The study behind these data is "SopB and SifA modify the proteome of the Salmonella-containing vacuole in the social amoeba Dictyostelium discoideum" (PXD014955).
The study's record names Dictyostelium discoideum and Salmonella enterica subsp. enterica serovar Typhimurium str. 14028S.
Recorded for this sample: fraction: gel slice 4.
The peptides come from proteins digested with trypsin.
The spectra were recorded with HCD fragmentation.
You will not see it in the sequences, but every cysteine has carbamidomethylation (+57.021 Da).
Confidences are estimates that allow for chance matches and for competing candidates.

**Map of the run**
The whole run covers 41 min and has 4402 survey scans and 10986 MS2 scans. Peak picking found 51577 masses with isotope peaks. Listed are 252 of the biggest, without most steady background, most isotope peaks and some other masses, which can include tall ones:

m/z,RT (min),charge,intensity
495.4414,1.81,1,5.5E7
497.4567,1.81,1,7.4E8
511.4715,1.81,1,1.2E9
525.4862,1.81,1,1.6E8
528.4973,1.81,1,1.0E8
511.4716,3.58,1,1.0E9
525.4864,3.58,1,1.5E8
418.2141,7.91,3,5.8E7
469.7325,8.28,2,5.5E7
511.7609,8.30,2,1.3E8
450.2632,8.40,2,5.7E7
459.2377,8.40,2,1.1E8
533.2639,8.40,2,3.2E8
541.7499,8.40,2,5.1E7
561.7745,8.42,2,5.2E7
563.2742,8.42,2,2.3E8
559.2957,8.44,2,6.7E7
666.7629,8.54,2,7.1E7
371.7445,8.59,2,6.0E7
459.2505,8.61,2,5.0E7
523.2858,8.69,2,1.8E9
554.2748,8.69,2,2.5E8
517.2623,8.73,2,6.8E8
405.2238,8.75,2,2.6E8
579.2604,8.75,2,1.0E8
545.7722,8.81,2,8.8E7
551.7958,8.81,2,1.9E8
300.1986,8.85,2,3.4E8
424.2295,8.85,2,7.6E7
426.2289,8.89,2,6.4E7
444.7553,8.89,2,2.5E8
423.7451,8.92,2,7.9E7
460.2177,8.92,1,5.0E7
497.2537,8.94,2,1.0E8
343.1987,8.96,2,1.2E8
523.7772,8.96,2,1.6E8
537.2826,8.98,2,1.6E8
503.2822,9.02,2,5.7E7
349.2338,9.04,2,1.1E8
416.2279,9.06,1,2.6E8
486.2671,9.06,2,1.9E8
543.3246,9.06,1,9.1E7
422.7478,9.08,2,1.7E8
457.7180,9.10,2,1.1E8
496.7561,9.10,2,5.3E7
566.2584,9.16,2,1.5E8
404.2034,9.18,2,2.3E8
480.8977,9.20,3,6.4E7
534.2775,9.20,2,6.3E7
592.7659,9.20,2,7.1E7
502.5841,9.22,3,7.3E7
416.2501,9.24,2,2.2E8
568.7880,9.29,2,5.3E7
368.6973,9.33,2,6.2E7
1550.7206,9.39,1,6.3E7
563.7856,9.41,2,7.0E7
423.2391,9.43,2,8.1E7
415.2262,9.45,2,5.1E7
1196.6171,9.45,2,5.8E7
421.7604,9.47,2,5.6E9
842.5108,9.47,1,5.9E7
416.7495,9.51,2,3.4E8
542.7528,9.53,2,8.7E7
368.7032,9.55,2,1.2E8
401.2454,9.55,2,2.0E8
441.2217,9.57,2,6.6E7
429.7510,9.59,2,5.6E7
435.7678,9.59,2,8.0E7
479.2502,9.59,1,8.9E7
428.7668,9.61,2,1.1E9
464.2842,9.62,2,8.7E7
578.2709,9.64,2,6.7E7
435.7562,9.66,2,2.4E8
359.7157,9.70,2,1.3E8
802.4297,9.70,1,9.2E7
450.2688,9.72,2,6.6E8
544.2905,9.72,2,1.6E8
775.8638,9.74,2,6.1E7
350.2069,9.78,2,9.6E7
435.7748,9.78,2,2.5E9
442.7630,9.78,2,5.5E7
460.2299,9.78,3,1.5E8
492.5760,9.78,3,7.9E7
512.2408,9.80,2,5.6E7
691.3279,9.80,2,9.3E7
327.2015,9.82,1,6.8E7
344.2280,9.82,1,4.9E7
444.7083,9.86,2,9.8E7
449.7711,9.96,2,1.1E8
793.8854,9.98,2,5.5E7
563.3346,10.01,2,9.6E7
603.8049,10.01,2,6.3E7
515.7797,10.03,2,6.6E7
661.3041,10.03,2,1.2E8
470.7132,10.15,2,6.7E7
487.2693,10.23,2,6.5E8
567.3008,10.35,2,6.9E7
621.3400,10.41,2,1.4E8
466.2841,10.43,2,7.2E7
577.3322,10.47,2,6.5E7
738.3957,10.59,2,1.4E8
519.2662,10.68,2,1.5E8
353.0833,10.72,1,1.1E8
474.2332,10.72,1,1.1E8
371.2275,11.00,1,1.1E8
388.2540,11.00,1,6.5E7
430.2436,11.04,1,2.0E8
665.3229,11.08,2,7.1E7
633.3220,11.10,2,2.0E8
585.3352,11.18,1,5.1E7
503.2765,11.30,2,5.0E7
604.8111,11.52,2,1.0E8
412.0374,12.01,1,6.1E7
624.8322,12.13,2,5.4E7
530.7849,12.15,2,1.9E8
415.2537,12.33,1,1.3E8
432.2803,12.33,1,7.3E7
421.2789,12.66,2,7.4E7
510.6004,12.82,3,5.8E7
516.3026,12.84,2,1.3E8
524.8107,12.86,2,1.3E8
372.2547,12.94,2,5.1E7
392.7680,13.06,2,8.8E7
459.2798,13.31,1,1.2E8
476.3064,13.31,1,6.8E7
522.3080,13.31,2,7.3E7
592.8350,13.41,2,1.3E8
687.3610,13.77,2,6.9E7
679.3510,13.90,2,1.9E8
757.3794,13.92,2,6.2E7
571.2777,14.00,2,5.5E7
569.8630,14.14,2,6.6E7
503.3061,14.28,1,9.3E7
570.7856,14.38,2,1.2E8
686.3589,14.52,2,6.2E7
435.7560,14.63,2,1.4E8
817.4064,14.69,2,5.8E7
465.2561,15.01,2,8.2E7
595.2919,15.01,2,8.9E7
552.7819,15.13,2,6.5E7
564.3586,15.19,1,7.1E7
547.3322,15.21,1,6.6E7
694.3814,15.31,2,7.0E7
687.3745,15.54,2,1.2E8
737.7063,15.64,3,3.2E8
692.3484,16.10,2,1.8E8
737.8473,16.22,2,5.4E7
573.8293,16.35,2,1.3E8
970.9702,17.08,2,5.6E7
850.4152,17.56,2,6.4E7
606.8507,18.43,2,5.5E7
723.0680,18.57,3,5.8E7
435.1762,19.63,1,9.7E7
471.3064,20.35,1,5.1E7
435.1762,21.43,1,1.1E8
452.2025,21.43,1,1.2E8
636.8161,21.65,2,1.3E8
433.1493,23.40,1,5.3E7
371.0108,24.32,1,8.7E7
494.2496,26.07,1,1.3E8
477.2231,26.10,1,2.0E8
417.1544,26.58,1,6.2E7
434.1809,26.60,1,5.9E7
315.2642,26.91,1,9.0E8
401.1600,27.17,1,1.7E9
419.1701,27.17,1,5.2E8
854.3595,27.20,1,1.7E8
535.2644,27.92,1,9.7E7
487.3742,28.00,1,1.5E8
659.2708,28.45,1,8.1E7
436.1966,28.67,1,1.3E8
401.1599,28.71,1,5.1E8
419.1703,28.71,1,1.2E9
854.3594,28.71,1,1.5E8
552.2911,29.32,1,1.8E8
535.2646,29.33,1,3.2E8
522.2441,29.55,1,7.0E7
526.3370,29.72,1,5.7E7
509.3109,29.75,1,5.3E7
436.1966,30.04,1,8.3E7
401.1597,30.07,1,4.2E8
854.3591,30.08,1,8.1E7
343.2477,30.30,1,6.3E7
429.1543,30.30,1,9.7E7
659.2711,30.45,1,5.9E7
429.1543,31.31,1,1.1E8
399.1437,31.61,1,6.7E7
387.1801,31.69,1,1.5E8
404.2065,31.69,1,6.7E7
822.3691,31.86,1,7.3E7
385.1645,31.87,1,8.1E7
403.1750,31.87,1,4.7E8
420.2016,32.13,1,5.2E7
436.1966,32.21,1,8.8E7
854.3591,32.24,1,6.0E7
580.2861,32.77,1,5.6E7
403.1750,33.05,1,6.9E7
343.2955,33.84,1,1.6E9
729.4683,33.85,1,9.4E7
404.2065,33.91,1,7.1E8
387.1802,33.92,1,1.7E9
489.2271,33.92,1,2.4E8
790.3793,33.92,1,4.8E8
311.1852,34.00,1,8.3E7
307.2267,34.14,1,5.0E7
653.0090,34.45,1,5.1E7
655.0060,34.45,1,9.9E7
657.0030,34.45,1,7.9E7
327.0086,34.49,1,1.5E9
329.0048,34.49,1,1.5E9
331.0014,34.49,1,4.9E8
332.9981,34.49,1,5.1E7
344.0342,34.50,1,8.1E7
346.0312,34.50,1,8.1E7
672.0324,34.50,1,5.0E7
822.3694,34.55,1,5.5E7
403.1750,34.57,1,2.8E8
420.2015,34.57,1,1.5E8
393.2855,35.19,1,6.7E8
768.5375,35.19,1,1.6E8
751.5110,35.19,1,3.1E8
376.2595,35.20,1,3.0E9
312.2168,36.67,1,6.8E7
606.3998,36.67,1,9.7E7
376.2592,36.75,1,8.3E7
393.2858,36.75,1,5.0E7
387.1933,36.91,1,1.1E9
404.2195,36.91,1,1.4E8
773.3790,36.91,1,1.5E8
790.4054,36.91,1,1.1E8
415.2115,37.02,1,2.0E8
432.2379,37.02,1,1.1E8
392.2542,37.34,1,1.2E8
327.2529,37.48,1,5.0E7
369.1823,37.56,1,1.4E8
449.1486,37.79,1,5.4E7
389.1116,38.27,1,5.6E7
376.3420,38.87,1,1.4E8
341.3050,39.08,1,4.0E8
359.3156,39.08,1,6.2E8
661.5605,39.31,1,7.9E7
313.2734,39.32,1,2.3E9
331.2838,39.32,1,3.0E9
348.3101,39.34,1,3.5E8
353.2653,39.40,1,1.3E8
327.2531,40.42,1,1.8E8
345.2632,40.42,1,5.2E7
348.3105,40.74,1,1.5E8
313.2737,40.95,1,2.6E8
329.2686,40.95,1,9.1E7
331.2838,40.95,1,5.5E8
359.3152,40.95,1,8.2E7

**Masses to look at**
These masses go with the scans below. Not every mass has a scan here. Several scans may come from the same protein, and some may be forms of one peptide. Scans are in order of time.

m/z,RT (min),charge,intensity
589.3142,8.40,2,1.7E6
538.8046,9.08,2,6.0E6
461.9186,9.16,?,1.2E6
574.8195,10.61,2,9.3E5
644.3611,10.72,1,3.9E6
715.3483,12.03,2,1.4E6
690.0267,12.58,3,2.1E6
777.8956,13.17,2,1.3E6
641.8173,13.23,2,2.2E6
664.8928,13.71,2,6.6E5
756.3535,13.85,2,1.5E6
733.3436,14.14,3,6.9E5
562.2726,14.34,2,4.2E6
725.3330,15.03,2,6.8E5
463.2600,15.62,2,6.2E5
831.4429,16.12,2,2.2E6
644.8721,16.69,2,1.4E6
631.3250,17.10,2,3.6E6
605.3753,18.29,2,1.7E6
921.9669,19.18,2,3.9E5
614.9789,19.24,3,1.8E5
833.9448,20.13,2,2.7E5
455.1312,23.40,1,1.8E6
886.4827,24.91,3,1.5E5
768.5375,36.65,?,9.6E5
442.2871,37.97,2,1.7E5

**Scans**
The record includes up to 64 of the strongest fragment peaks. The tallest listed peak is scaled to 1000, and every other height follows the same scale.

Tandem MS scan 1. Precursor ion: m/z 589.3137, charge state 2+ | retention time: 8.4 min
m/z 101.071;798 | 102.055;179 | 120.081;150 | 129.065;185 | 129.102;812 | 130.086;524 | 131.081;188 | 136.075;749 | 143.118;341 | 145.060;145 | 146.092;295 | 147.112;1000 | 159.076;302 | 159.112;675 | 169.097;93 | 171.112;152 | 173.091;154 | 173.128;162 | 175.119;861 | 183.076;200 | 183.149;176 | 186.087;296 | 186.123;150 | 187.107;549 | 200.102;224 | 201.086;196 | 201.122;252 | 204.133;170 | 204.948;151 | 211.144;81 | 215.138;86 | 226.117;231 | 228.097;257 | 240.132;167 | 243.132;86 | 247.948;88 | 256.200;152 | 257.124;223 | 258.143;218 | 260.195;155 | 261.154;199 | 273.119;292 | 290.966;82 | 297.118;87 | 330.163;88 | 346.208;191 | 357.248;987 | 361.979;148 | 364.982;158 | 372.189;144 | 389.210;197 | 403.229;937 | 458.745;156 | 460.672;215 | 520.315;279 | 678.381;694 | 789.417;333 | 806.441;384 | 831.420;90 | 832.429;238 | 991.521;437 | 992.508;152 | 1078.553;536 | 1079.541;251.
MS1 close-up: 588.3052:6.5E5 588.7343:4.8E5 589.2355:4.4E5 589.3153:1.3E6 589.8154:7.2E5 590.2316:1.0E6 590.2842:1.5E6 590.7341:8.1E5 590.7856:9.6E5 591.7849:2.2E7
Assigned peaks: 147.112 = y(1); 260.195 = y(2); 357.248 = y(3); 520.315 = y(4); 678.381 = y(6); 806.441 = y(7); 991.521 = y(9); 1078.553 = y(10); 187.107 = b(2); 372.189 = b(4); 129.102 = y(1)-H2O; 130.086 = y(1)-NH3; 789.417 = y(7)-NH3; 458.745 = y(8)-H2O²⁺; 169.097 = b(2)-H2O; 226.117 = b(3)-H2O; 159.112 = a(2); 131.081 = int(GT-CO); 145.060 = int(SG); 159.076 = int(GT); 183.149 = int(PI-CO); 186.087 = int(GQ); 211.144 = int(PI); 257.124 = int(QQ); 273.119 = int(SGQ); 101.071 = Q immonium; 136.075 = Y immonium
Shortlist:
1) VSGQQGTYPIK (confidence 0.99)

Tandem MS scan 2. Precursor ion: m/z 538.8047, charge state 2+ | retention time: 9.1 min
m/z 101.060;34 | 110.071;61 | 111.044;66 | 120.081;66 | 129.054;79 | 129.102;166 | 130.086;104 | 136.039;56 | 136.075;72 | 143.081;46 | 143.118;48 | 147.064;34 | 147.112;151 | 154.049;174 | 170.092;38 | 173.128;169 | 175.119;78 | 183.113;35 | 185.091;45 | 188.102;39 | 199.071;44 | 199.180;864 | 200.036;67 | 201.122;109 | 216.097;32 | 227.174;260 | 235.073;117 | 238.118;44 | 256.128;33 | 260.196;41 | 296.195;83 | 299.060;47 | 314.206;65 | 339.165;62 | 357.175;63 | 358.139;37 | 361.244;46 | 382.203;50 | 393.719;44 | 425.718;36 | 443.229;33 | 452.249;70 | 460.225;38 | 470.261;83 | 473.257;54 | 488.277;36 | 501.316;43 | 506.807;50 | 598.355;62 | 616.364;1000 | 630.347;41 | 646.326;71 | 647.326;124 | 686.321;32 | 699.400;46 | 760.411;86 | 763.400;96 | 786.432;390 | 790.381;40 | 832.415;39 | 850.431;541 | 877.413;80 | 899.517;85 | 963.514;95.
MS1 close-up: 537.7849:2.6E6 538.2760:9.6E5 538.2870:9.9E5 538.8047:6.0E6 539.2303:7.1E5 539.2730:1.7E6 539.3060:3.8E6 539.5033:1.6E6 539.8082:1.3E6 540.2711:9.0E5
Assigned peaks: 147.112 = y(1); 260.196 = y(2); 361.244 = y(3); 616.364 = y(6); 763.400 = y(7); 382.203 = y(7)²⁺; 850.431 = y(8); 425.718 = y(8)²⁺; 963.514 = y(9); 227.174 = b(2); 314.206 = b(3); 129.102 = y(1)-H2O; 130.086 = y(1)-NH3; 598.355 = y(6)-H2O; 699.400 = y(7)-CH4SO; 786.432 = y(8)-CH4SO; 832.415 = y(8)-H2O; 393.719 = y(8)-CH4SO²⁺; 899.517 = y(9)-CH4SO; 473.257 = y(9)-H2O²⁺; 296.195 = b(3)-H2O; 443.229 = b(4)-H2O; 199.180 = a(2); 506.807 = precursor-CH4SO²⁺; 173.128 = int(LS-CO); 183.113 = int(LS-H2O); 201.122 = int(LS); 235.073 = int(SM[Oxidation]); 238.118 = int(PGT-H2O); 256.128 = int(PGT); 357.175 = int(PGTT); 470.261 = int(PGTTI)
Shortlist:
1) ILSM[Oxidation]PGTTIK (confidence 0.99)

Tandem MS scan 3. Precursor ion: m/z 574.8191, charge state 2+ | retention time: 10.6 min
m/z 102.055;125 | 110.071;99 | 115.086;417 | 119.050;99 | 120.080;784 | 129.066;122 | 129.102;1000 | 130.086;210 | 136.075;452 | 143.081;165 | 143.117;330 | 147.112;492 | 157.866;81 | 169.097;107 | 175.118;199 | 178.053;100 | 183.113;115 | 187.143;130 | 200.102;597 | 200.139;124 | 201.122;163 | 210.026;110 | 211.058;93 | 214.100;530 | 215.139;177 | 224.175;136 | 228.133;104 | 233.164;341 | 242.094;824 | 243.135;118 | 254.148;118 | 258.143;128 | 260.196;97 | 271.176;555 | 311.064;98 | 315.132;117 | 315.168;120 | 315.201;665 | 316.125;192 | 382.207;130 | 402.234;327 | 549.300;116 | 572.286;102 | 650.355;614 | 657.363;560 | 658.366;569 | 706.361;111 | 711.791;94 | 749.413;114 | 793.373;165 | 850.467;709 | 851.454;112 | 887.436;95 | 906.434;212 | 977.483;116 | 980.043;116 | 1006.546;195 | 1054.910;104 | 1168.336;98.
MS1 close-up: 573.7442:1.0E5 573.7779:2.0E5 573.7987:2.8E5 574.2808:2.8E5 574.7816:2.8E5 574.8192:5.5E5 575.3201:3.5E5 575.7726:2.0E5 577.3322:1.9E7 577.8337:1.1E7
Assigned peaks: 147.112 = y(1); 315.201 = y(3); 402.234 = y(4); 549.300 = y(5); 650.355 = y(6); 749.413 = y(7); 850.467 = y(8); 1006.546 = y(10); 143.081 = b(2); 200.102 = b(3); 129.102 = y(1)-H2O; 130.086 = y(1)-NH3; 200.139 = y(2)-H2O; 201.122 = y(2)-NH3; 382.207 = b(5)-H2O; 115.086 = a(2); 228.133 = int(AGV); 258.143 = int(GVT); 120.080 = F immonium
Shortlist:
1) AAGVTVTFSPAK (confidence 0.99)

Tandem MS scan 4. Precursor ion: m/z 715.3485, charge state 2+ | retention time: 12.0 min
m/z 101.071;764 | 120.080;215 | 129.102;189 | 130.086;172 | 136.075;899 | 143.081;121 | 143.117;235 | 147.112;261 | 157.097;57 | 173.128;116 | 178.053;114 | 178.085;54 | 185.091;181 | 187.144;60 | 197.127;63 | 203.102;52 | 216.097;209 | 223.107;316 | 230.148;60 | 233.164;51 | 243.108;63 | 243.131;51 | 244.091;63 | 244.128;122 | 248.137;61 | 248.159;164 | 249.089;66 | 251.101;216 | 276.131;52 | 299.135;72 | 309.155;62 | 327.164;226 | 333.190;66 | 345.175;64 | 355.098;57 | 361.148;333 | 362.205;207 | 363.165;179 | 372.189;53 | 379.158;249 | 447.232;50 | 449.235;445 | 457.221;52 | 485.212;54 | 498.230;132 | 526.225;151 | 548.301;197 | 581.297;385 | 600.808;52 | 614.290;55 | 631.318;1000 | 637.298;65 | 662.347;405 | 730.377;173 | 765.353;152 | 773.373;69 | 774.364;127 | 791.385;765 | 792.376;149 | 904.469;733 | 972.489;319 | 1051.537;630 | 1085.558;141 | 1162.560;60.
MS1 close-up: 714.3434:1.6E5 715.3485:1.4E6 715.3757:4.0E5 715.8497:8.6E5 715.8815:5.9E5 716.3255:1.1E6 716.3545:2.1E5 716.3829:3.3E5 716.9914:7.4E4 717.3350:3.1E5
Assigned peaks: 147.112 = y(1); 248.159 = y(2); 362.205 = y(3); 449.235 = y(4); 548.301 = y(5); 662.347 = y(6); 791.385 = y(7); 904.469 = y(8); 1051.537 = y(9); 251.101 = b(2); 379.158 = b(3); 526.225 = b(4); 129.102 = y(1)-H2O; 130.086 = y(1)-NH3; 230.148 = y(2)-H2O; 345.175 = y(3)-NH3; 773.373 = y(7)-H2O; 774.364 = y(7)-NH3; 1162.560 = y(10)-NH3; 581.297 = y(10)-H2O²⁺; 361.148 = b(3)-H2O; 223.107 = a(2); 498.230 = a(4); 216.097 = int(SQ); 243.131 = int(LE); 244.091 = int(EN); 248.137 = int(QF-CO); 276.131 = int(QF); 363.165 = int(SQF); 101.071 = Q immonium; 120.080 = F immonium; 136.075 = Y immonium
Shortlist:
1) YSQFLENVSNTK (confidence 0.99)

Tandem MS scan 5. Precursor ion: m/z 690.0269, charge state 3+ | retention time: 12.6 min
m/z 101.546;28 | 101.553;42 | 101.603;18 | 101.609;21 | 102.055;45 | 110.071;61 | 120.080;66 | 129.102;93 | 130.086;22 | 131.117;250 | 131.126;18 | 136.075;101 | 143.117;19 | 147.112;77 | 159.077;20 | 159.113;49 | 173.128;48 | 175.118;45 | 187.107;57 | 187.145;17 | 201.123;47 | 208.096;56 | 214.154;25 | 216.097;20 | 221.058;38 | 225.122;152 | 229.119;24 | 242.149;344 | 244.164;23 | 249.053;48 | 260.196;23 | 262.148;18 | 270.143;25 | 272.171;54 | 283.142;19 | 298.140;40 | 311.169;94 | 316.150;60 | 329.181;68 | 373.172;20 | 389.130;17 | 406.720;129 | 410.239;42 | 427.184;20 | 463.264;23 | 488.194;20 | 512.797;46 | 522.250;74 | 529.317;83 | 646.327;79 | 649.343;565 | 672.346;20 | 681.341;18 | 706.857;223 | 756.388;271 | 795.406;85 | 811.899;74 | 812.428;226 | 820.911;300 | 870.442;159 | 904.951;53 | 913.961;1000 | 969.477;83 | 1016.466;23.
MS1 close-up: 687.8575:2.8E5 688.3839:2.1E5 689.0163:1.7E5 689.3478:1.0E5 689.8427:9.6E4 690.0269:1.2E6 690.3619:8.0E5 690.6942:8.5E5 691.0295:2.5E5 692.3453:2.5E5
Assigned peaks: 175.118 = y(1); 272.171 = y(2); 529.317 = y(4); 812.428 = y(7); 406.720 = y(7)²⁺; 463.264 = y(8)²⁺; 512.797 = y(9)²⁺; 649.343 = y(12)²⁺; 706.857 = y(13)²⁺; 756.388 = y(14)²⁺; 820.911 = y(15)²⁺; 870.442 = y(16)²⁺; 913.961 = y(17)²⁺; 242.149 = b(2); 329.181 = b(3); 795.406 = y(7)-NH3; 811.899 = y(15)-H2O²⁺; 904.951 = y(17)-H2O²⁺; 969.477 = y(18)-NH3²⁺; 225.122 = b(2)-NH3; 311.169 = b(3)-H2O; 410.239 = b(4)-H2O; 214.154 = a(2); 159.113 = int(SV-CO); 187.107 = int(SV); 201.123 = int(VE-CO); 216.097 = int(QS); 229.119 = int(VE); 298.140 = int(SVE-H2O); 316.150 = int(SVE); 373.172 = int(GSEV); 389.130 = int(DGSE); 102.055 = E immonium
Shortlist:
1) LQSVEVDGSEVIPGETRPR (confidence 0.99)

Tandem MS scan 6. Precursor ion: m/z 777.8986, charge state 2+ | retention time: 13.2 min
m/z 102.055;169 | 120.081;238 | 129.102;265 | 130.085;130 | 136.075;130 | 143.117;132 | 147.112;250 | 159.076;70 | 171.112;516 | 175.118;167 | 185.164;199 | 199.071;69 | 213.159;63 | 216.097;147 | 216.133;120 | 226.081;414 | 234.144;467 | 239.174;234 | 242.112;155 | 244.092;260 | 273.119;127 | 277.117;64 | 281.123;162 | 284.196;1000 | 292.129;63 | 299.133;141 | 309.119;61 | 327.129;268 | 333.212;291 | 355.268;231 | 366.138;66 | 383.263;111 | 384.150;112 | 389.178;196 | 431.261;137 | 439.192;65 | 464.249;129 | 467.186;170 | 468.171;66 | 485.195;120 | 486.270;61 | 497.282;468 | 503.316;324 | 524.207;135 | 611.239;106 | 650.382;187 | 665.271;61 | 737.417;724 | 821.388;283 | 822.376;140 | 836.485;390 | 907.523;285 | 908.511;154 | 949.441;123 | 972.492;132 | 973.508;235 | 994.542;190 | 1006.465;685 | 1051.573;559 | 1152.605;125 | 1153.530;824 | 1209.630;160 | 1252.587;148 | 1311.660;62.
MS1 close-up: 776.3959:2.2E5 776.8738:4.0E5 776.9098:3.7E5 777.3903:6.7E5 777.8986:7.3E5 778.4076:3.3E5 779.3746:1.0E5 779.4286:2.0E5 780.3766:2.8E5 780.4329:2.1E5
Assigned peaks: 147.112 = y(1); 234.144 = y(2); 333.212 = y(3); 503.316 = y(5); 650.382 = y(6); 737.417 = y(7); 836.485 = y(8); 907.523 = y(9); 994.542 = y(10); 1051.573 = y(11); 1152.605 = y(12); 1209.630 = y(13); 244.092 = b(2); 129.102 = y(1)-H2O; 130.085 = y(1)-NH3; 216.133 = y(2)-H2O; 226.081 = b(2)-H2O; 327.129 = b(3)-H2O; 384.150 = b(4)-H2O; 485.195 = b(5)-H2O; 102.055 = a(1); 216.097 = a(2); 143.117 = int(AV-CO); 159.076 = int(TG); 171.112 = int(AV); 185.164 = int(LV-CO); 213.159 = int(LV); 273.119 = int(NTG); 292.129 = int(SFG); 120.081 = F immonium
Shortlist:
1) ENTGTGSAVSFGLVSK with an M+1 precursor (confidence 0.99)

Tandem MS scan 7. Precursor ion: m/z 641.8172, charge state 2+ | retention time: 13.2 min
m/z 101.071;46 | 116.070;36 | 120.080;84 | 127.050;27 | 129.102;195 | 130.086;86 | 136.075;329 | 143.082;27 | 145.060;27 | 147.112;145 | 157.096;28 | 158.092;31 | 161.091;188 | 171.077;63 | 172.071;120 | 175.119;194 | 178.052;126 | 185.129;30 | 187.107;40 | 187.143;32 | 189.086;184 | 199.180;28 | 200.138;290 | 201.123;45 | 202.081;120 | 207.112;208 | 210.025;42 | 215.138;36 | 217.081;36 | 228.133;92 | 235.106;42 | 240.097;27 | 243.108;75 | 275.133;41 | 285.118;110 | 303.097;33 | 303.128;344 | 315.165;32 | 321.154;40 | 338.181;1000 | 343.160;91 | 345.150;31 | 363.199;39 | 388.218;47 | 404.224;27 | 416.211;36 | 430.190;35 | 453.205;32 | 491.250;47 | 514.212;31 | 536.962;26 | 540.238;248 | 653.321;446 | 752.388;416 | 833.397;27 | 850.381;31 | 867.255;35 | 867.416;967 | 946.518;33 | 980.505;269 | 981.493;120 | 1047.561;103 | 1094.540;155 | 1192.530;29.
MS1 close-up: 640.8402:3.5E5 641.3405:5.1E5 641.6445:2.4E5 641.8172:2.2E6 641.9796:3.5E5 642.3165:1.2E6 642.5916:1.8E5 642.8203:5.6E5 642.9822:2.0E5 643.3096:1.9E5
Assigned peaks: 175.119 = y(1); 338.181 = y(2); 453.205 = y(3); 540.238 = y(4); 653.321 = y(5); 752.388 = y(6); 867.416 = y(7); 980.505 = y(8); 1094.540 = y(9); 189.086 = b(2); 303.128 = b(3); 416.211 = b(4); 158.092 = y(1)-NH3; 321.154 = y(2)-NH3; 171.077 = b(2)-H2O; 285.118 = b(3)-H2O; 514.212 = b(5)-NH3; 161.091 = a(2); 275.133 = a(3); 388.218 = a(4); 200.138 = int(NI-CO); 201.123 = int(LS); 202.081 = int(SN); 228.133 = int(NI); 315.165 = int(SNI); 343.160 = int(NID); 430.190 = int(SNID); 136.075 = Y immonium
Shortlist:
1) TSNIDVLSDYR (confidence 0.99)

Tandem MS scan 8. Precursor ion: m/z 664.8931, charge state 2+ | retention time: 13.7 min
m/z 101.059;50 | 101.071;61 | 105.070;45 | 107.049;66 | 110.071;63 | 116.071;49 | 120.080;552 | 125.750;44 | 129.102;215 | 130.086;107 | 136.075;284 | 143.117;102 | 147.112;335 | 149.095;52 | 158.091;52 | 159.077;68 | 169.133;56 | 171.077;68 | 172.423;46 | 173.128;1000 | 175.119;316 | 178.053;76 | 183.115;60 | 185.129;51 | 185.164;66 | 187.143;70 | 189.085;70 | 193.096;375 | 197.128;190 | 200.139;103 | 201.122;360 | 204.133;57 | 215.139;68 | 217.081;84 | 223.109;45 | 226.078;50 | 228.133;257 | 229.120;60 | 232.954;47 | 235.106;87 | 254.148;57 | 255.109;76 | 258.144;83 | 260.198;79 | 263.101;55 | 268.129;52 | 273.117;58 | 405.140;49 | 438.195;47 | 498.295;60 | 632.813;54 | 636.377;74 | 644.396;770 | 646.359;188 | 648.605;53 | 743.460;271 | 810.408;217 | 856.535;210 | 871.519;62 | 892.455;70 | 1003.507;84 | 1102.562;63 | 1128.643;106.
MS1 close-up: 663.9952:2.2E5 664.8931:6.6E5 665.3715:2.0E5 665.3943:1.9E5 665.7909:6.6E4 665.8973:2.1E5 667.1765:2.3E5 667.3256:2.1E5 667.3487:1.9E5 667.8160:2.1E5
Assigned peaks: 147.112 = y(1); 260.198 = y(2); 644.396 = y(6); 743.460 = y(7); 856.535 = y(8); 1128.643 = y(11); 201.122 = b(2); 258.144 = b(3); 129.102 = y(1)-H2O; 130.086 = y(1)-NH3; 183.115 = b(2)-H2O; 173.128 = a(2); 255.109 = int(GNT-H2O); 273.117 = int(GNT)
Shortlist:
1) SIGNTIVPSTVIK (confidence 0.99)

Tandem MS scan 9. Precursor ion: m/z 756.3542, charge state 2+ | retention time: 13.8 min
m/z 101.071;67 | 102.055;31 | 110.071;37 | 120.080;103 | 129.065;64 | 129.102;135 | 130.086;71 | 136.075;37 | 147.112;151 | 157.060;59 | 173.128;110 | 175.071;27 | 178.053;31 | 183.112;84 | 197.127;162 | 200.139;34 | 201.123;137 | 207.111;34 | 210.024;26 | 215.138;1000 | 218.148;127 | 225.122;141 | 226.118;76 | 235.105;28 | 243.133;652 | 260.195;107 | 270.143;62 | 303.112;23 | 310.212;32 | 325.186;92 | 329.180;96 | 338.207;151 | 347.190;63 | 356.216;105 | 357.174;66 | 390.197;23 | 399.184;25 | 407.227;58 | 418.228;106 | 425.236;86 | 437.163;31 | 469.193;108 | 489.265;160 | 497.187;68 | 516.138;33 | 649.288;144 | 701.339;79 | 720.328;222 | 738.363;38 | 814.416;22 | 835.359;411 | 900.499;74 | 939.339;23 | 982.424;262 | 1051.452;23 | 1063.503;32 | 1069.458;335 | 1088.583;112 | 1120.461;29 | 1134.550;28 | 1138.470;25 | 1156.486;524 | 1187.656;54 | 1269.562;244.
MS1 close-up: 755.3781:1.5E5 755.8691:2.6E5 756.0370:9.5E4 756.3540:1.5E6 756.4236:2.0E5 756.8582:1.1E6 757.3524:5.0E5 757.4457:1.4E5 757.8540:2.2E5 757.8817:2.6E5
Assigned peaks: 147.112 = y(1); 218.148 = y(2); 347.190 = y(3); 418.228 = y(4); 489.265 = y(5); 649.288 = y(6); 720.328 = y(7); 835.359 = y(8); 982.424 = y(9); 1069.458 = y(10); 1156.486 = y(11); 1269.562 = y(12); 243.133 = b(2); 356.216 = b(3); 129.102 = y(1)-H2O; 130.086 = y(1)-NH3; 200.139 = y(2)-H2O; 201.123 = y(2)-NH3; 329.180 = y(3)-H2O; 1051.452 = y(10)-H2O; 1138.470 = y(11)-H2O; 225.122 = b(2)-H2O; 338.207 = b(3)-H2O; 425.236 = b(4)-H2O; 102.055 = a(1); 215.138 = a(2); 157.060 = int(SS-H2O); 175.071 = int(SS); 207.111 = int(SF-CO); 235.105 = int(SF); 303.112 = int(ACA); 437.163 = int(SSFD); 120.080 = F immonium
Shortlist:
1) EILSSFDACAAEAK (confidence 0.99)

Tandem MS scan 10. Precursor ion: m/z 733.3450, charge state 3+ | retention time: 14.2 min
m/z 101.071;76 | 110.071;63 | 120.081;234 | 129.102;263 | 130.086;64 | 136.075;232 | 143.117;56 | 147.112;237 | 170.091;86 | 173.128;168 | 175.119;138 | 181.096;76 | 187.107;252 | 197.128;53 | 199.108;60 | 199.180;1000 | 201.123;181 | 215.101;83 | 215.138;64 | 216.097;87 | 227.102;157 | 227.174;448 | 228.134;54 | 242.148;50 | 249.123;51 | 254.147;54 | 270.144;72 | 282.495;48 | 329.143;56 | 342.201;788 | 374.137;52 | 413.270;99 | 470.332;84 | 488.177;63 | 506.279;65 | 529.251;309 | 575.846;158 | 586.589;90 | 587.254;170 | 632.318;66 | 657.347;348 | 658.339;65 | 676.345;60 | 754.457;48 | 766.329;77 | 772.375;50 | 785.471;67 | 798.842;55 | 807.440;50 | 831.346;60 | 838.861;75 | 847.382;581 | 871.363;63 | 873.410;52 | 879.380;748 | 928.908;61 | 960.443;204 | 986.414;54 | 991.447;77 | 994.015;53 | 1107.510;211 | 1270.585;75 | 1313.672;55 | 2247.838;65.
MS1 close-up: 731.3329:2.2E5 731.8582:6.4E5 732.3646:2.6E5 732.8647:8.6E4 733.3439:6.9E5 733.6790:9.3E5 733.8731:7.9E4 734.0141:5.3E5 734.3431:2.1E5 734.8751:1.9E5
Assigned peaks: 175.119 = y(1); 529.251 = y(4); 657.347 = y(5); 772.375 = y(6); 873.410 = y(7); 960.443 = y(8); 1107.510 = y(9); 1270.585 = y(10); 766.329 = y(12)²⁺; 879.380 = y(14)²⁺; 928.908 = y(15)²⁺; 986.414 = y(16)²⁺; 227.174 = b(2); 342.201 = b(3); 847.382 = y(14)-CH4SO²⁺; 199.180 = a(2); 187.107 = int(DV-CO); 197.128 = int(VP); 199.108 = int(PE-CO); 215.101 = int(DV); 227.102 = int(PE); 374.137 = int(PEM[Oxidation]); 488.177 = int(PEM[Oxidation]N); 120.081 = F immonium; 136.075 = Y immonium
Shortlist:
1) LIDVPEM[Oxidation]NYFSTDKPCPR (confidence 0.99)

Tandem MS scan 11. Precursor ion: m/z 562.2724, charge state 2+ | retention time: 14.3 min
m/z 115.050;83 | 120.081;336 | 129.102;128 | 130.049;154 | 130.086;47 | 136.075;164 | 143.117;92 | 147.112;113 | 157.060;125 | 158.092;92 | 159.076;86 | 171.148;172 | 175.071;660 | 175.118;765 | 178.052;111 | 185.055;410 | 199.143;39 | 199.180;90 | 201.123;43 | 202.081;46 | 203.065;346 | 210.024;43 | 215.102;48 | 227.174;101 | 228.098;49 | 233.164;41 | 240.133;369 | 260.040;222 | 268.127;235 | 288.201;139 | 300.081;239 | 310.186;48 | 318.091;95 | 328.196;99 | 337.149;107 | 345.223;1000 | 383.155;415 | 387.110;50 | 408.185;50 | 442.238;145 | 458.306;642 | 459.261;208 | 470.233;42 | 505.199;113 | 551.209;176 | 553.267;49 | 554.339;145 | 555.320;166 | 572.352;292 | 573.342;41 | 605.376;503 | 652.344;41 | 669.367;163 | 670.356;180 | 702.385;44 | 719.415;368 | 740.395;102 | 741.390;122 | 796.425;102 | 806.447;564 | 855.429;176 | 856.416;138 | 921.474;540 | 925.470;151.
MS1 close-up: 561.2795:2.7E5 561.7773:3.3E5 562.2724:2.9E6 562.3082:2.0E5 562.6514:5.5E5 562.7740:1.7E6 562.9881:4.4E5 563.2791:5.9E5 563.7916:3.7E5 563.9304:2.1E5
Assigned peaks: 175.118 = y(1); 288.201 = y(2); 345.223 = y(3); 458.306 = y(4); 605.376 = y(5); 719.415 = y(6); 806.447 = y(7); 921.474 = y(8); 203.065 = b(2); 318.091 = b(3); 158.092 = y(1)-NH3; 328.196 = y(3)-NH3; 702.385 = y(6)-NH3; 185.055 = b(2)-H2O; 300.081 = b(3)-H2O; 387.110 = b(4)-H2O; 175.071 = a(2); 553.267 = precursor-H2O²⁺; 202.081 = int(SN); 120.081 = F immonium
Shortlist:
1) DSDSNFLGIR (confidence 0.99)

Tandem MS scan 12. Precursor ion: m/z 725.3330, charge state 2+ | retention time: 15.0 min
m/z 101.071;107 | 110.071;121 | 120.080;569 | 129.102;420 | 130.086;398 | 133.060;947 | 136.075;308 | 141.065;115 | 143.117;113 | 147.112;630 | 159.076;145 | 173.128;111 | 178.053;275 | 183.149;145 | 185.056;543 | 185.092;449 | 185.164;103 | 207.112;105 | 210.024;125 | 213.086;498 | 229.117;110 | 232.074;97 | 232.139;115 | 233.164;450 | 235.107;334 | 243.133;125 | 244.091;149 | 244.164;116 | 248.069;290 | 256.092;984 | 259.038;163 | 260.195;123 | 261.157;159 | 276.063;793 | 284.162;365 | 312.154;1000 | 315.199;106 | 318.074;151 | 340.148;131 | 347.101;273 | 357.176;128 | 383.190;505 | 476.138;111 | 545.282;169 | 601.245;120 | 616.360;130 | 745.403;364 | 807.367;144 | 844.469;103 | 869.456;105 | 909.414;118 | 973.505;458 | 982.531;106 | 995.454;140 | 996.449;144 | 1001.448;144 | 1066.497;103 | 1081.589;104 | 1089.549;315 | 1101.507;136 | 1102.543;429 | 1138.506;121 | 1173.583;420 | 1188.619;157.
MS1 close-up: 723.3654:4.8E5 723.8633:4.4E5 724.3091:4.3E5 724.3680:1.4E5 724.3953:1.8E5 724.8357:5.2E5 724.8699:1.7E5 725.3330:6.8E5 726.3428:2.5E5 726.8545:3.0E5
Assigned peaks: 147.112 = y(1); 260.195 = y(2); 616.360 = y(5); 745.403 = y(6); 844.469 = y(7); 973.505 = y(8); 1102.543 = y(9); 1173.583 = y(10); 276.063 = b(2); 347.101 = b(3); 476.138 = b(4); 129.102 = y(1)-H2O; 130.086 = y(1)-NH3; 248.069 = a(2); 357.176 = int(NEL)
Shortlist:
1) DCAEEVENELIK with an M+1 precursor (confidence 0.99)

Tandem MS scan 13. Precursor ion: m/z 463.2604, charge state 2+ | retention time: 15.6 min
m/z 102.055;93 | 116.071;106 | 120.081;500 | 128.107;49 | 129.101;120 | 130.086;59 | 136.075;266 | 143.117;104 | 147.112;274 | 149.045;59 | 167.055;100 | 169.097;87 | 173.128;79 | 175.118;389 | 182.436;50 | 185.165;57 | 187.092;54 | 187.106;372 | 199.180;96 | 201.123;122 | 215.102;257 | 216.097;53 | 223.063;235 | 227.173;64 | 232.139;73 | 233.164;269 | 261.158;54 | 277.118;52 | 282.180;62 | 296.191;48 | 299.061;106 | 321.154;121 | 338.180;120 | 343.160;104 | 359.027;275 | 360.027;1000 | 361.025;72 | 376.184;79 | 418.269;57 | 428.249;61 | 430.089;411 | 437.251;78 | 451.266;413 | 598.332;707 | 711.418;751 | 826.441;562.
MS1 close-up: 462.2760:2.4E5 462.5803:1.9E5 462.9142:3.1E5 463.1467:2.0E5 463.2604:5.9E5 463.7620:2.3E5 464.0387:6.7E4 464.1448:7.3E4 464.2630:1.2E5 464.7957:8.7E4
Assigned peaks: 175.118 = y(1); 338.180 = y(2); 451.266 = y(3); 598.332 = y(4); 711.418 = y(5); 826.441 = y(6); 215.102 = b(2); 321.154 = y(2)-NH3; 187.106 = a(2); 233.164 = int(LF-CO); 261.158 = int(LF); 376.184 = int(DLF); 120.081 = F immonium; 136.075 = Y immonium
Shortlist:
1) VDLFIYR (confidence 0.99)

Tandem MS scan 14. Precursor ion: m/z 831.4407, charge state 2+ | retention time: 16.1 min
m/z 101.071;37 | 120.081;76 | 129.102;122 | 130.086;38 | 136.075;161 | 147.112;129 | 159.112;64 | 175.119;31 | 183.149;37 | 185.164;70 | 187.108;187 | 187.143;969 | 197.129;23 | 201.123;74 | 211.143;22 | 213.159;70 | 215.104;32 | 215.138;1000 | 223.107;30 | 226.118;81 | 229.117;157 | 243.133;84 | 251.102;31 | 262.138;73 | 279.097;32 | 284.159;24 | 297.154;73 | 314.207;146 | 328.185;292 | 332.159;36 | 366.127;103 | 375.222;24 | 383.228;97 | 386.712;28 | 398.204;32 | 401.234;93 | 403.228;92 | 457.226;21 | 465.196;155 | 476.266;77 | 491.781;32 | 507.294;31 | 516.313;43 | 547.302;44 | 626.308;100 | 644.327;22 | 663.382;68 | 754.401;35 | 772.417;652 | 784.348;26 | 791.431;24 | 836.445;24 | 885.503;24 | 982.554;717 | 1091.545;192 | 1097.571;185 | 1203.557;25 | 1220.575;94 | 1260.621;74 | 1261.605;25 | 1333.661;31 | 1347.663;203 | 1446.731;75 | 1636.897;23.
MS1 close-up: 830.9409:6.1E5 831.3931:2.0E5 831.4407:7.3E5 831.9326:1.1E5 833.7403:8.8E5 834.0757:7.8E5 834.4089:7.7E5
Assigned peaks: 147.112 = y(1); 262.138 = y(2); 375.222 = y(3); 476.266 = y(4); 547.302 = y(5); 772.417 = y(7); 386.712 = y(7)²⁺; 885.503 = y(8); 982.554 = y(9); 491.781 = y(9)²⁺; 1097.571 = y(10); 1347.663 = y(12); 1446.731 = y(13); 215.138 = b(2); 314.207 = b(3); 401.234 = b(4); 129.102 = y(1)-H2O; 130.086 = y(1)-NH3; 754.401 = y(7)-H2O; 197.129 = b(2)-H2O; 383.228 = b(4)-H2O; 187.143 = a(2); 159.112 = int(VS-CO); 183.149 = int(PL-CO); 185.164 = int(IV-CO); 187.108 = int(VS); 201.123 = int(LD-CO); 211.143 = int(PL); 213.159 = int(IV); 223.107 = int(SY-CO); 226.118 = int(PQ); 229.117 = int(LD); 251.102 = int(SY); 279.097 = int(YD); 297.154 = int(PQA); 366.127 = int(SYD); 398.204 = int(PQAT); 465.196 = int(VSYD); 507.294 = int(PLPQA); 626.308 = int(PQATLD); 101.071 = Q immonium; 136.075 = Y immonium
Shortlist:
1) TIVSYDPLPQATLDK with an M+1 precursor (confidence 0.99)

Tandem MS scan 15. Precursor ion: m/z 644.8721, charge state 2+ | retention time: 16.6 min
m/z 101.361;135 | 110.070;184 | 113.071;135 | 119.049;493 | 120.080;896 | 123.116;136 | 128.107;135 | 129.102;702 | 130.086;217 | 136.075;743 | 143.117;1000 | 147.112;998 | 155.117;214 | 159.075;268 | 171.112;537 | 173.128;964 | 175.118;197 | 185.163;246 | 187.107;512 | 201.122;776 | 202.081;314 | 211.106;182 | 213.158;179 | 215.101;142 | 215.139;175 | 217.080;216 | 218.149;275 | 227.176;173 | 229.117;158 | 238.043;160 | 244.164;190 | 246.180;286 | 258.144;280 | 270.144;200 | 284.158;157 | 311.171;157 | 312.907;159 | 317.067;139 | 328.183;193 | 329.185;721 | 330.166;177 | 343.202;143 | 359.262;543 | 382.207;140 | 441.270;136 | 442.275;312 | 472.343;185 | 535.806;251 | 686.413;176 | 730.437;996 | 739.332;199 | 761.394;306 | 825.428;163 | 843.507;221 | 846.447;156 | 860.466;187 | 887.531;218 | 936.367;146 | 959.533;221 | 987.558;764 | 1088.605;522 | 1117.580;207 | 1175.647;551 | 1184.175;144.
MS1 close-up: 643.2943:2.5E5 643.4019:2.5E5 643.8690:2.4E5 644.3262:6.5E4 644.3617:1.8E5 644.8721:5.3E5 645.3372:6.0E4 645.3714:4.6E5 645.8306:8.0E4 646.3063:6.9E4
Assigned peaks: 147.112 = y(1); 246.180 = y(2); 359.262 = y(3); 472.343 = y(4); 730.437 = y(6); 843.507 = y(7); 987.558 = y(9); 1088.605 = y(10); 1175.647 = y(11); 201.122 = b(2); 129.102 = y(1)-H2O; 130.086 = y(1)-NH3; 535.806 = y(10)-H2O²⁺; 284.158 = b(3)-H2O; 173.128 = a(2); 258.144 = int(GSI); 330.166 = int(SIE)
Shortlist:
1) LSTGSIEEILVK (confidence 0.99)

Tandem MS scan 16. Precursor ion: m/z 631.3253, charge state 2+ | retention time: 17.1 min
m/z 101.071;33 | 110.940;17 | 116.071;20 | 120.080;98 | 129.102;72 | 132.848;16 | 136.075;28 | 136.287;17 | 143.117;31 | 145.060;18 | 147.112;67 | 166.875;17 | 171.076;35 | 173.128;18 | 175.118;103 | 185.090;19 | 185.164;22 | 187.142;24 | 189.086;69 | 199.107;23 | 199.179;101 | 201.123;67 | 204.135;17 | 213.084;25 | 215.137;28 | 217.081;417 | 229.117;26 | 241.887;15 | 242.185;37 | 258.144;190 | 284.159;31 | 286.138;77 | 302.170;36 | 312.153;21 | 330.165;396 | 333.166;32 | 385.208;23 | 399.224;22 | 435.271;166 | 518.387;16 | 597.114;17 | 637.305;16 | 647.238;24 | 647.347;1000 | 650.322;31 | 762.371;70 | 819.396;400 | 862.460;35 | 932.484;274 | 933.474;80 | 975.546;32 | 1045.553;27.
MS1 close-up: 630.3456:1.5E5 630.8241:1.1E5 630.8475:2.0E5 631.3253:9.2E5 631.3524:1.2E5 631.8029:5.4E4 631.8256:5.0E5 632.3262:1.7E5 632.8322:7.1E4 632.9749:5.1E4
Assigned peaks: 175.118 = y(1); 435.271 = y(3); 647.347 = y(5); 762.371 = y(6); 819.396 = y(7); 932.484 = y(8); 1045.553 = y(9); 217.081 = b(2); 330.165 = b(3); 312.153 = b(3)-H2O; 189.086 = a(2); 302.170 = a(3); 185.090 = int(DP-CO); 201.123 = int(DL-CO); 213.084 = int(DP); 229.117 = int(DL); 286.138 = int(LGD); 399.224 = int(DLLG); 120.080 = F immonium
Shortlist:
1) TDLLGDPDFIR (confidence 0.99)

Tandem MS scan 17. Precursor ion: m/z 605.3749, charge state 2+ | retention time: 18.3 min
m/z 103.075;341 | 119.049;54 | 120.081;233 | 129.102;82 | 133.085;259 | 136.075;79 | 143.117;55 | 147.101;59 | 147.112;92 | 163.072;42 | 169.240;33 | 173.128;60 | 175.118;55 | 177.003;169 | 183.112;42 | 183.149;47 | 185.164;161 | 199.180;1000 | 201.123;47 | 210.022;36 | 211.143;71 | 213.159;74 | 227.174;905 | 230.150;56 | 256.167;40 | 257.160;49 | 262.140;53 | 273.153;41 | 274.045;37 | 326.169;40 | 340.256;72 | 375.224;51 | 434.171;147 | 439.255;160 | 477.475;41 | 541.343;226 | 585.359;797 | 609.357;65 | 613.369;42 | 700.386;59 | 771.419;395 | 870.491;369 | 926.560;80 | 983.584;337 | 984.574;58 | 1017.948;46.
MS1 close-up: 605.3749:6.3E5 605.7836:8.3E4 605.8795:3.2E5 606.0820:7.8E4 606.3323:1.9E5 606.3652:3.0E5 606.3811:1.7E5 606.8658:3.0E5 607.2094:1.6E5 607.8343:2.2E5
Assigned peaks: 147.112 = y(1); 262.140 = y(2); 375.224 = y(3); 585.359 = y(5); 700.386 = y(6); 771.419 = y(7); 870.491 = y(8); 983.584 = y(9); 227.174 = b(2); 340.256 = b(3); 129.102 = y(1)-H2O; 199.180 = a(2); 183.149 = int(PL-CO); 185.164 = int(IV-CO); 211.143 = int(PL); 213.159 = int(IV); 326.169 = int(DPL); 439.255 = int(DPLL)
Shortlist:
1) LLIVADPLLDK (confidence 0.99)

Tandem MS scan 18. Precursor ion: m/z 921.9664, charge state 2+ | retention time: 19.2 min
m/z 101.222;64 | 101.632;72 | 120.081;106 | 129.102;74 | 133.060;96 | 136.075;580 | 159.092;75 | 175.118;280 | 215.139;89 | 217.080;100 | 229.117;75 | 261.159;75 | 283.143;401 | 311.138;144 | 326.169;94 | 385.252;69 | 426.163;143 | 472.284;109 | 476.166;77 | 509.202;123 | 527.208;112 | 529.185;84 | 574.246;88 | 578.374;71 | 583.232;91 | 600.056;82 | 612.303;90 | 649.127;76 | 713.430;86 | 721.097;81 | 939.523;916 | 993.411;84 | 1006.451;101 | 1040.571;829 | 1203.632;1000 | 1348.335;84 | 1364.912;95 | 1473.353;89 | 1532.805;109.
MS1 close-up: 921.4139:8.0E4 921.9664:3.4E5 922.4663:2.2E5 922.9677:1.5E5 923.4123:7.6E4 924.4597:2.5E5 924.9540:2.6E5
Assigned peaks: 175.118 = y(1); 385.252 = y(3); 472.284 = y(4); 713.430 = y(6); 939.523 = y(8); 1040.571 = y(9); 1203.632 = y(10); 1532.805 = y(13); 311.138 = b(2); 426.163 = b(3); 527.208 = b(4); 509.202 = b(4)-H2O; 283.143 = a(2); 215.139 = int(TL); 217.080 = int(DT); 120.081 = F immonium; 136.075 = Y immonium
Shortlist:
1) YFDTLYTPEQLSPIR (confidence 0.99)

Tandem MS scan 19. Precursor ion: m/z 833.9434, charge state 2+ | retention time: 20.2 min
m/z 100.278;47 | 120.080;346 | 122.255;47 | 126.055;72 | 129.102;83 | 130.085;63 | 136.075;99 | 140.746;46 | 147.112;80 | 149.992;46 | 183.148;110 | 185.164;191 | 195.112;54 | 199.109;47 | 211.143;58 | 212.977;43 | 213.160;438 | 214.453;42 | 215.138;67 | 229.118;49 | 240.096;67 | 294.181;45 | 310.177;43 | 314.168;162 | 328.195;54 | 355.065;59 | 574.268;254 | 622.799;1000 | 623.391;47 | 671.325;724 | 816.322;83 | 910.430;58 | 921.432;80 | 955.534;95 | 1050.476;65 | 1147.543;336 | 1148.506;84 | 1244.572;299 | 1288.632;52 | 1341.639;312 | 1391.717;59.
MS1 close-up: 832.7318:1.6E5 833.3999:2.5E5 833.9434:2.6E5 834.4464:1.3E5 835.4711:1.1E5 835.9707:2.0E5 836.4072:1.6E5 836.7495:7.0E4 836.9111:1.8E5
Assigned peaks: 921.432 = y(7); 1050.476 = y(8); 1147.543 = y(9); 574.268 = y(9)²⁺; 1244.572 = y(10); 622.799 = y(10)²⁺; 1341.639 = y(11); 671.325 = y(11)²⁺; 213.160 = b(2); 1391.717 = b(12); 185.164 = a(2); 183.148 = int(LP-CO); 195.112 = int(PP); 211.143 = int(LP); 120.080 = F immonium; 136.075 = Y immonium
Shortlist:
1) IVLPPPEYFTFSTR (confidence 0.90)

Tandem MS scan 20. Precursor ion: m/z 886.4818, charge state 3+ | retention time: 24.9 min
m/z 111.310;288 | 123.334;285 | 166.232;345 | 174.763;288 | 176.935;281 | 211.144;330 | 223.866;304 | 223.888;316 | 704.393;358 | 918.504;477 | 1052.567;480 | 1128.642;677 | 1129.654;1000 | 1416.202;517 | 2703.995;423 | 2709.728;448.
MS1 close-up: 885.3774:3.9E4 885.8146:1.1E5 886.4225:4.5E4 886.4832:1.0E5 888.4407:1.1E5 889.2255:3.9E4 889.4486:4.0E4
Assigned peaks: 918.504 = y(8); 1128.642 = y(10); 211.144 = b(2); 1052.567 = b(9); 1129.654 = y(10) M+1
Shortlist:
1) LPVQEPFQITM[Oxidation]GGLPLTLVDTLEK with an M+2 precursor (confidence 0.60)

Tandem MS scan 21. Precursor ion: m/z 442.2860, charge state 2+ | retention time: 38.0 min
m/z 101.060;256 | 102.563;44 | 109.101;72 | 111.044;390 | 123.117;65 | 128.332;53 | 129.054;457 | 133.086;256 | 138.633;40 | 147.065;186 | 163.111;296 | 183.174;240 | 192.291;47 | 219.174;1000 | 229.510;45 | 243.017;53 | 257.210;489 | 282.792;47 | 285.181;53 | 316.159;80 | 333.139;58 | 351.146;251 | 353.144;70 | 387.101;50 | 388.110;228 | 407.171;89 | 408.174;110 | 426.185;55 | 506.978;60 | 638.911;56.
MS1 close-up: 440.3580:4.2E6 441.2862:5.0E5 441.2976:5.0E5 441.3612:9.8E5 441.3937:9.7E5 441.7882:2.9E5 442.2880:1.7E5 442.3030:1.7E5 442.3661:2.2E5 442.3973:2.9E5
Assigned peaks: no assignments
Shortlist: unidentified

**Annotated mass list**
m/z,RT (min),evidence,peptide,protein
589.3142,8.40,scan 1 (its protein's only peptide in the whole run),VSGQQGTYPIK,sec61a (rests on one peptide)
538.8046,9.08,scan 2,ILSM[Oxidation]PGTTIK,fcsA
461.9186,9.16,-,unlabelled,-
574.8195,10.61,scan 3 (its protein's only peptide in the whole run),AAGVTVTFSPAK,scsA (rests on one peptide)
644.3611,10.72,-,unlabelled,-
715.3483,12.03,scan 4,YSQFLENVSNTK,5'3'-exonuclease N- and I-domain-containing protein (Q54UD1)
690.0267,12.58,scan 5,LQSVEVDGSEVIPGETRPR,fcsA
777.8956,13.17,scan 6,ENTGTGSAVSFGLVSK with an M+1 precursor,5'3'-exonuclease N- and I-domain-containing protein (Q54UD1)
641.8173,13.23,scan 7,TSNIDVLSDYR,5'3'-exonuclease N- and I-domain-containing protein (Q54UD1)
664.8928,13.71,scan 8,SIGNTIVPSTVIK,mileS
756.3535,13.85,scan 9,EILSSFDACAAEAK,fcsA
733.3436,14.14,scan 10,LIDVPEM[Oxidation]NYFSTDKPCPR,fcsA
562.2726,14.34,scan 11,DSDSNFLGIR,fcsA
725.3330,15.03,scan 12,DCAEEVENELIK with an M+1 precursor,aslB
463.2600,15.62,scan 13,VDLFIYR,rpsA
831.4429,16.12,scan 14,TIVSYDPLPQATLDK with an M+1 precursor,fcsA
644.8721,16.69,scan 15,LSTGSIEEILVK,aslB
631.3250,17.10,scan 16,TDLLGDPDFIR,fcsA
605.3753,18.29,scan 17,LLIVADPLLDK,rpsA
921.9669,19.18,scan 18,YFDTLYTPEQLSPIR,5'3'-exonuclease N- and I-domain-containing protein (Q54UD1)
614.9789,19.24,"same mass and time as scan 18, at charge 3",YFDTLYTPEQLSPIR,5'3'-exonuclease N- and I-domain-containing protein (Q54UD1)
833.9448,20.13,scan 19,IVLPPPEYFTFSTR,5'3'-exonuclease N- and I-domain-containing protein (Q54UD1)
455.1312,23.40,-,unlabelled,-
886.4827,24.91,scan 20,LPVQEPFQITM[Oxidation]GGLPLTLVDTLEK with an M+2 precursor (uncertain),"5'3'-exonuclease N- and I-domain-containing protein (Q54UD1), if the peptide is right"
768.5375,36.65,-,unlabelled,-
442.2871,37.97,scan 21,unlabelled,-

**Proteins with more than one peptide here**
- Scans 2, 5, 9, 10, 11, 14 and 16: 7 peptides of Fatty acyl-CoA synthetase A (fcsA, Q55DR6). These scans cover residues 8-37, 65-74, 173-197, 449-466 and 597-610 of its 667 residues.
- Scans 4, 6, 7, 18 and 19: 5 peptides of 5'3'-exonuclease N- and I-domain-containing protein (DDB_G0281151, Q54UD1). These scans cover residues 16-26, 474-504, 538-549 and 646-659 of its 748 residues. Scan 20 may belong here too.
- Scans 12 and 15: 2 peptides of Acyl-CoA synthetase short-chain family member B, mitochondrial (aslB, Q554Z5). These scans cover residues 560-571 and 604-615 of its 688 residues.
- Scans 13 and 17: 2 peptides of Small ribosomal subunit protein uS2 (rpsA, Q55BY1). These scans cover residues 121-131 and 199-205 of its 245 residues.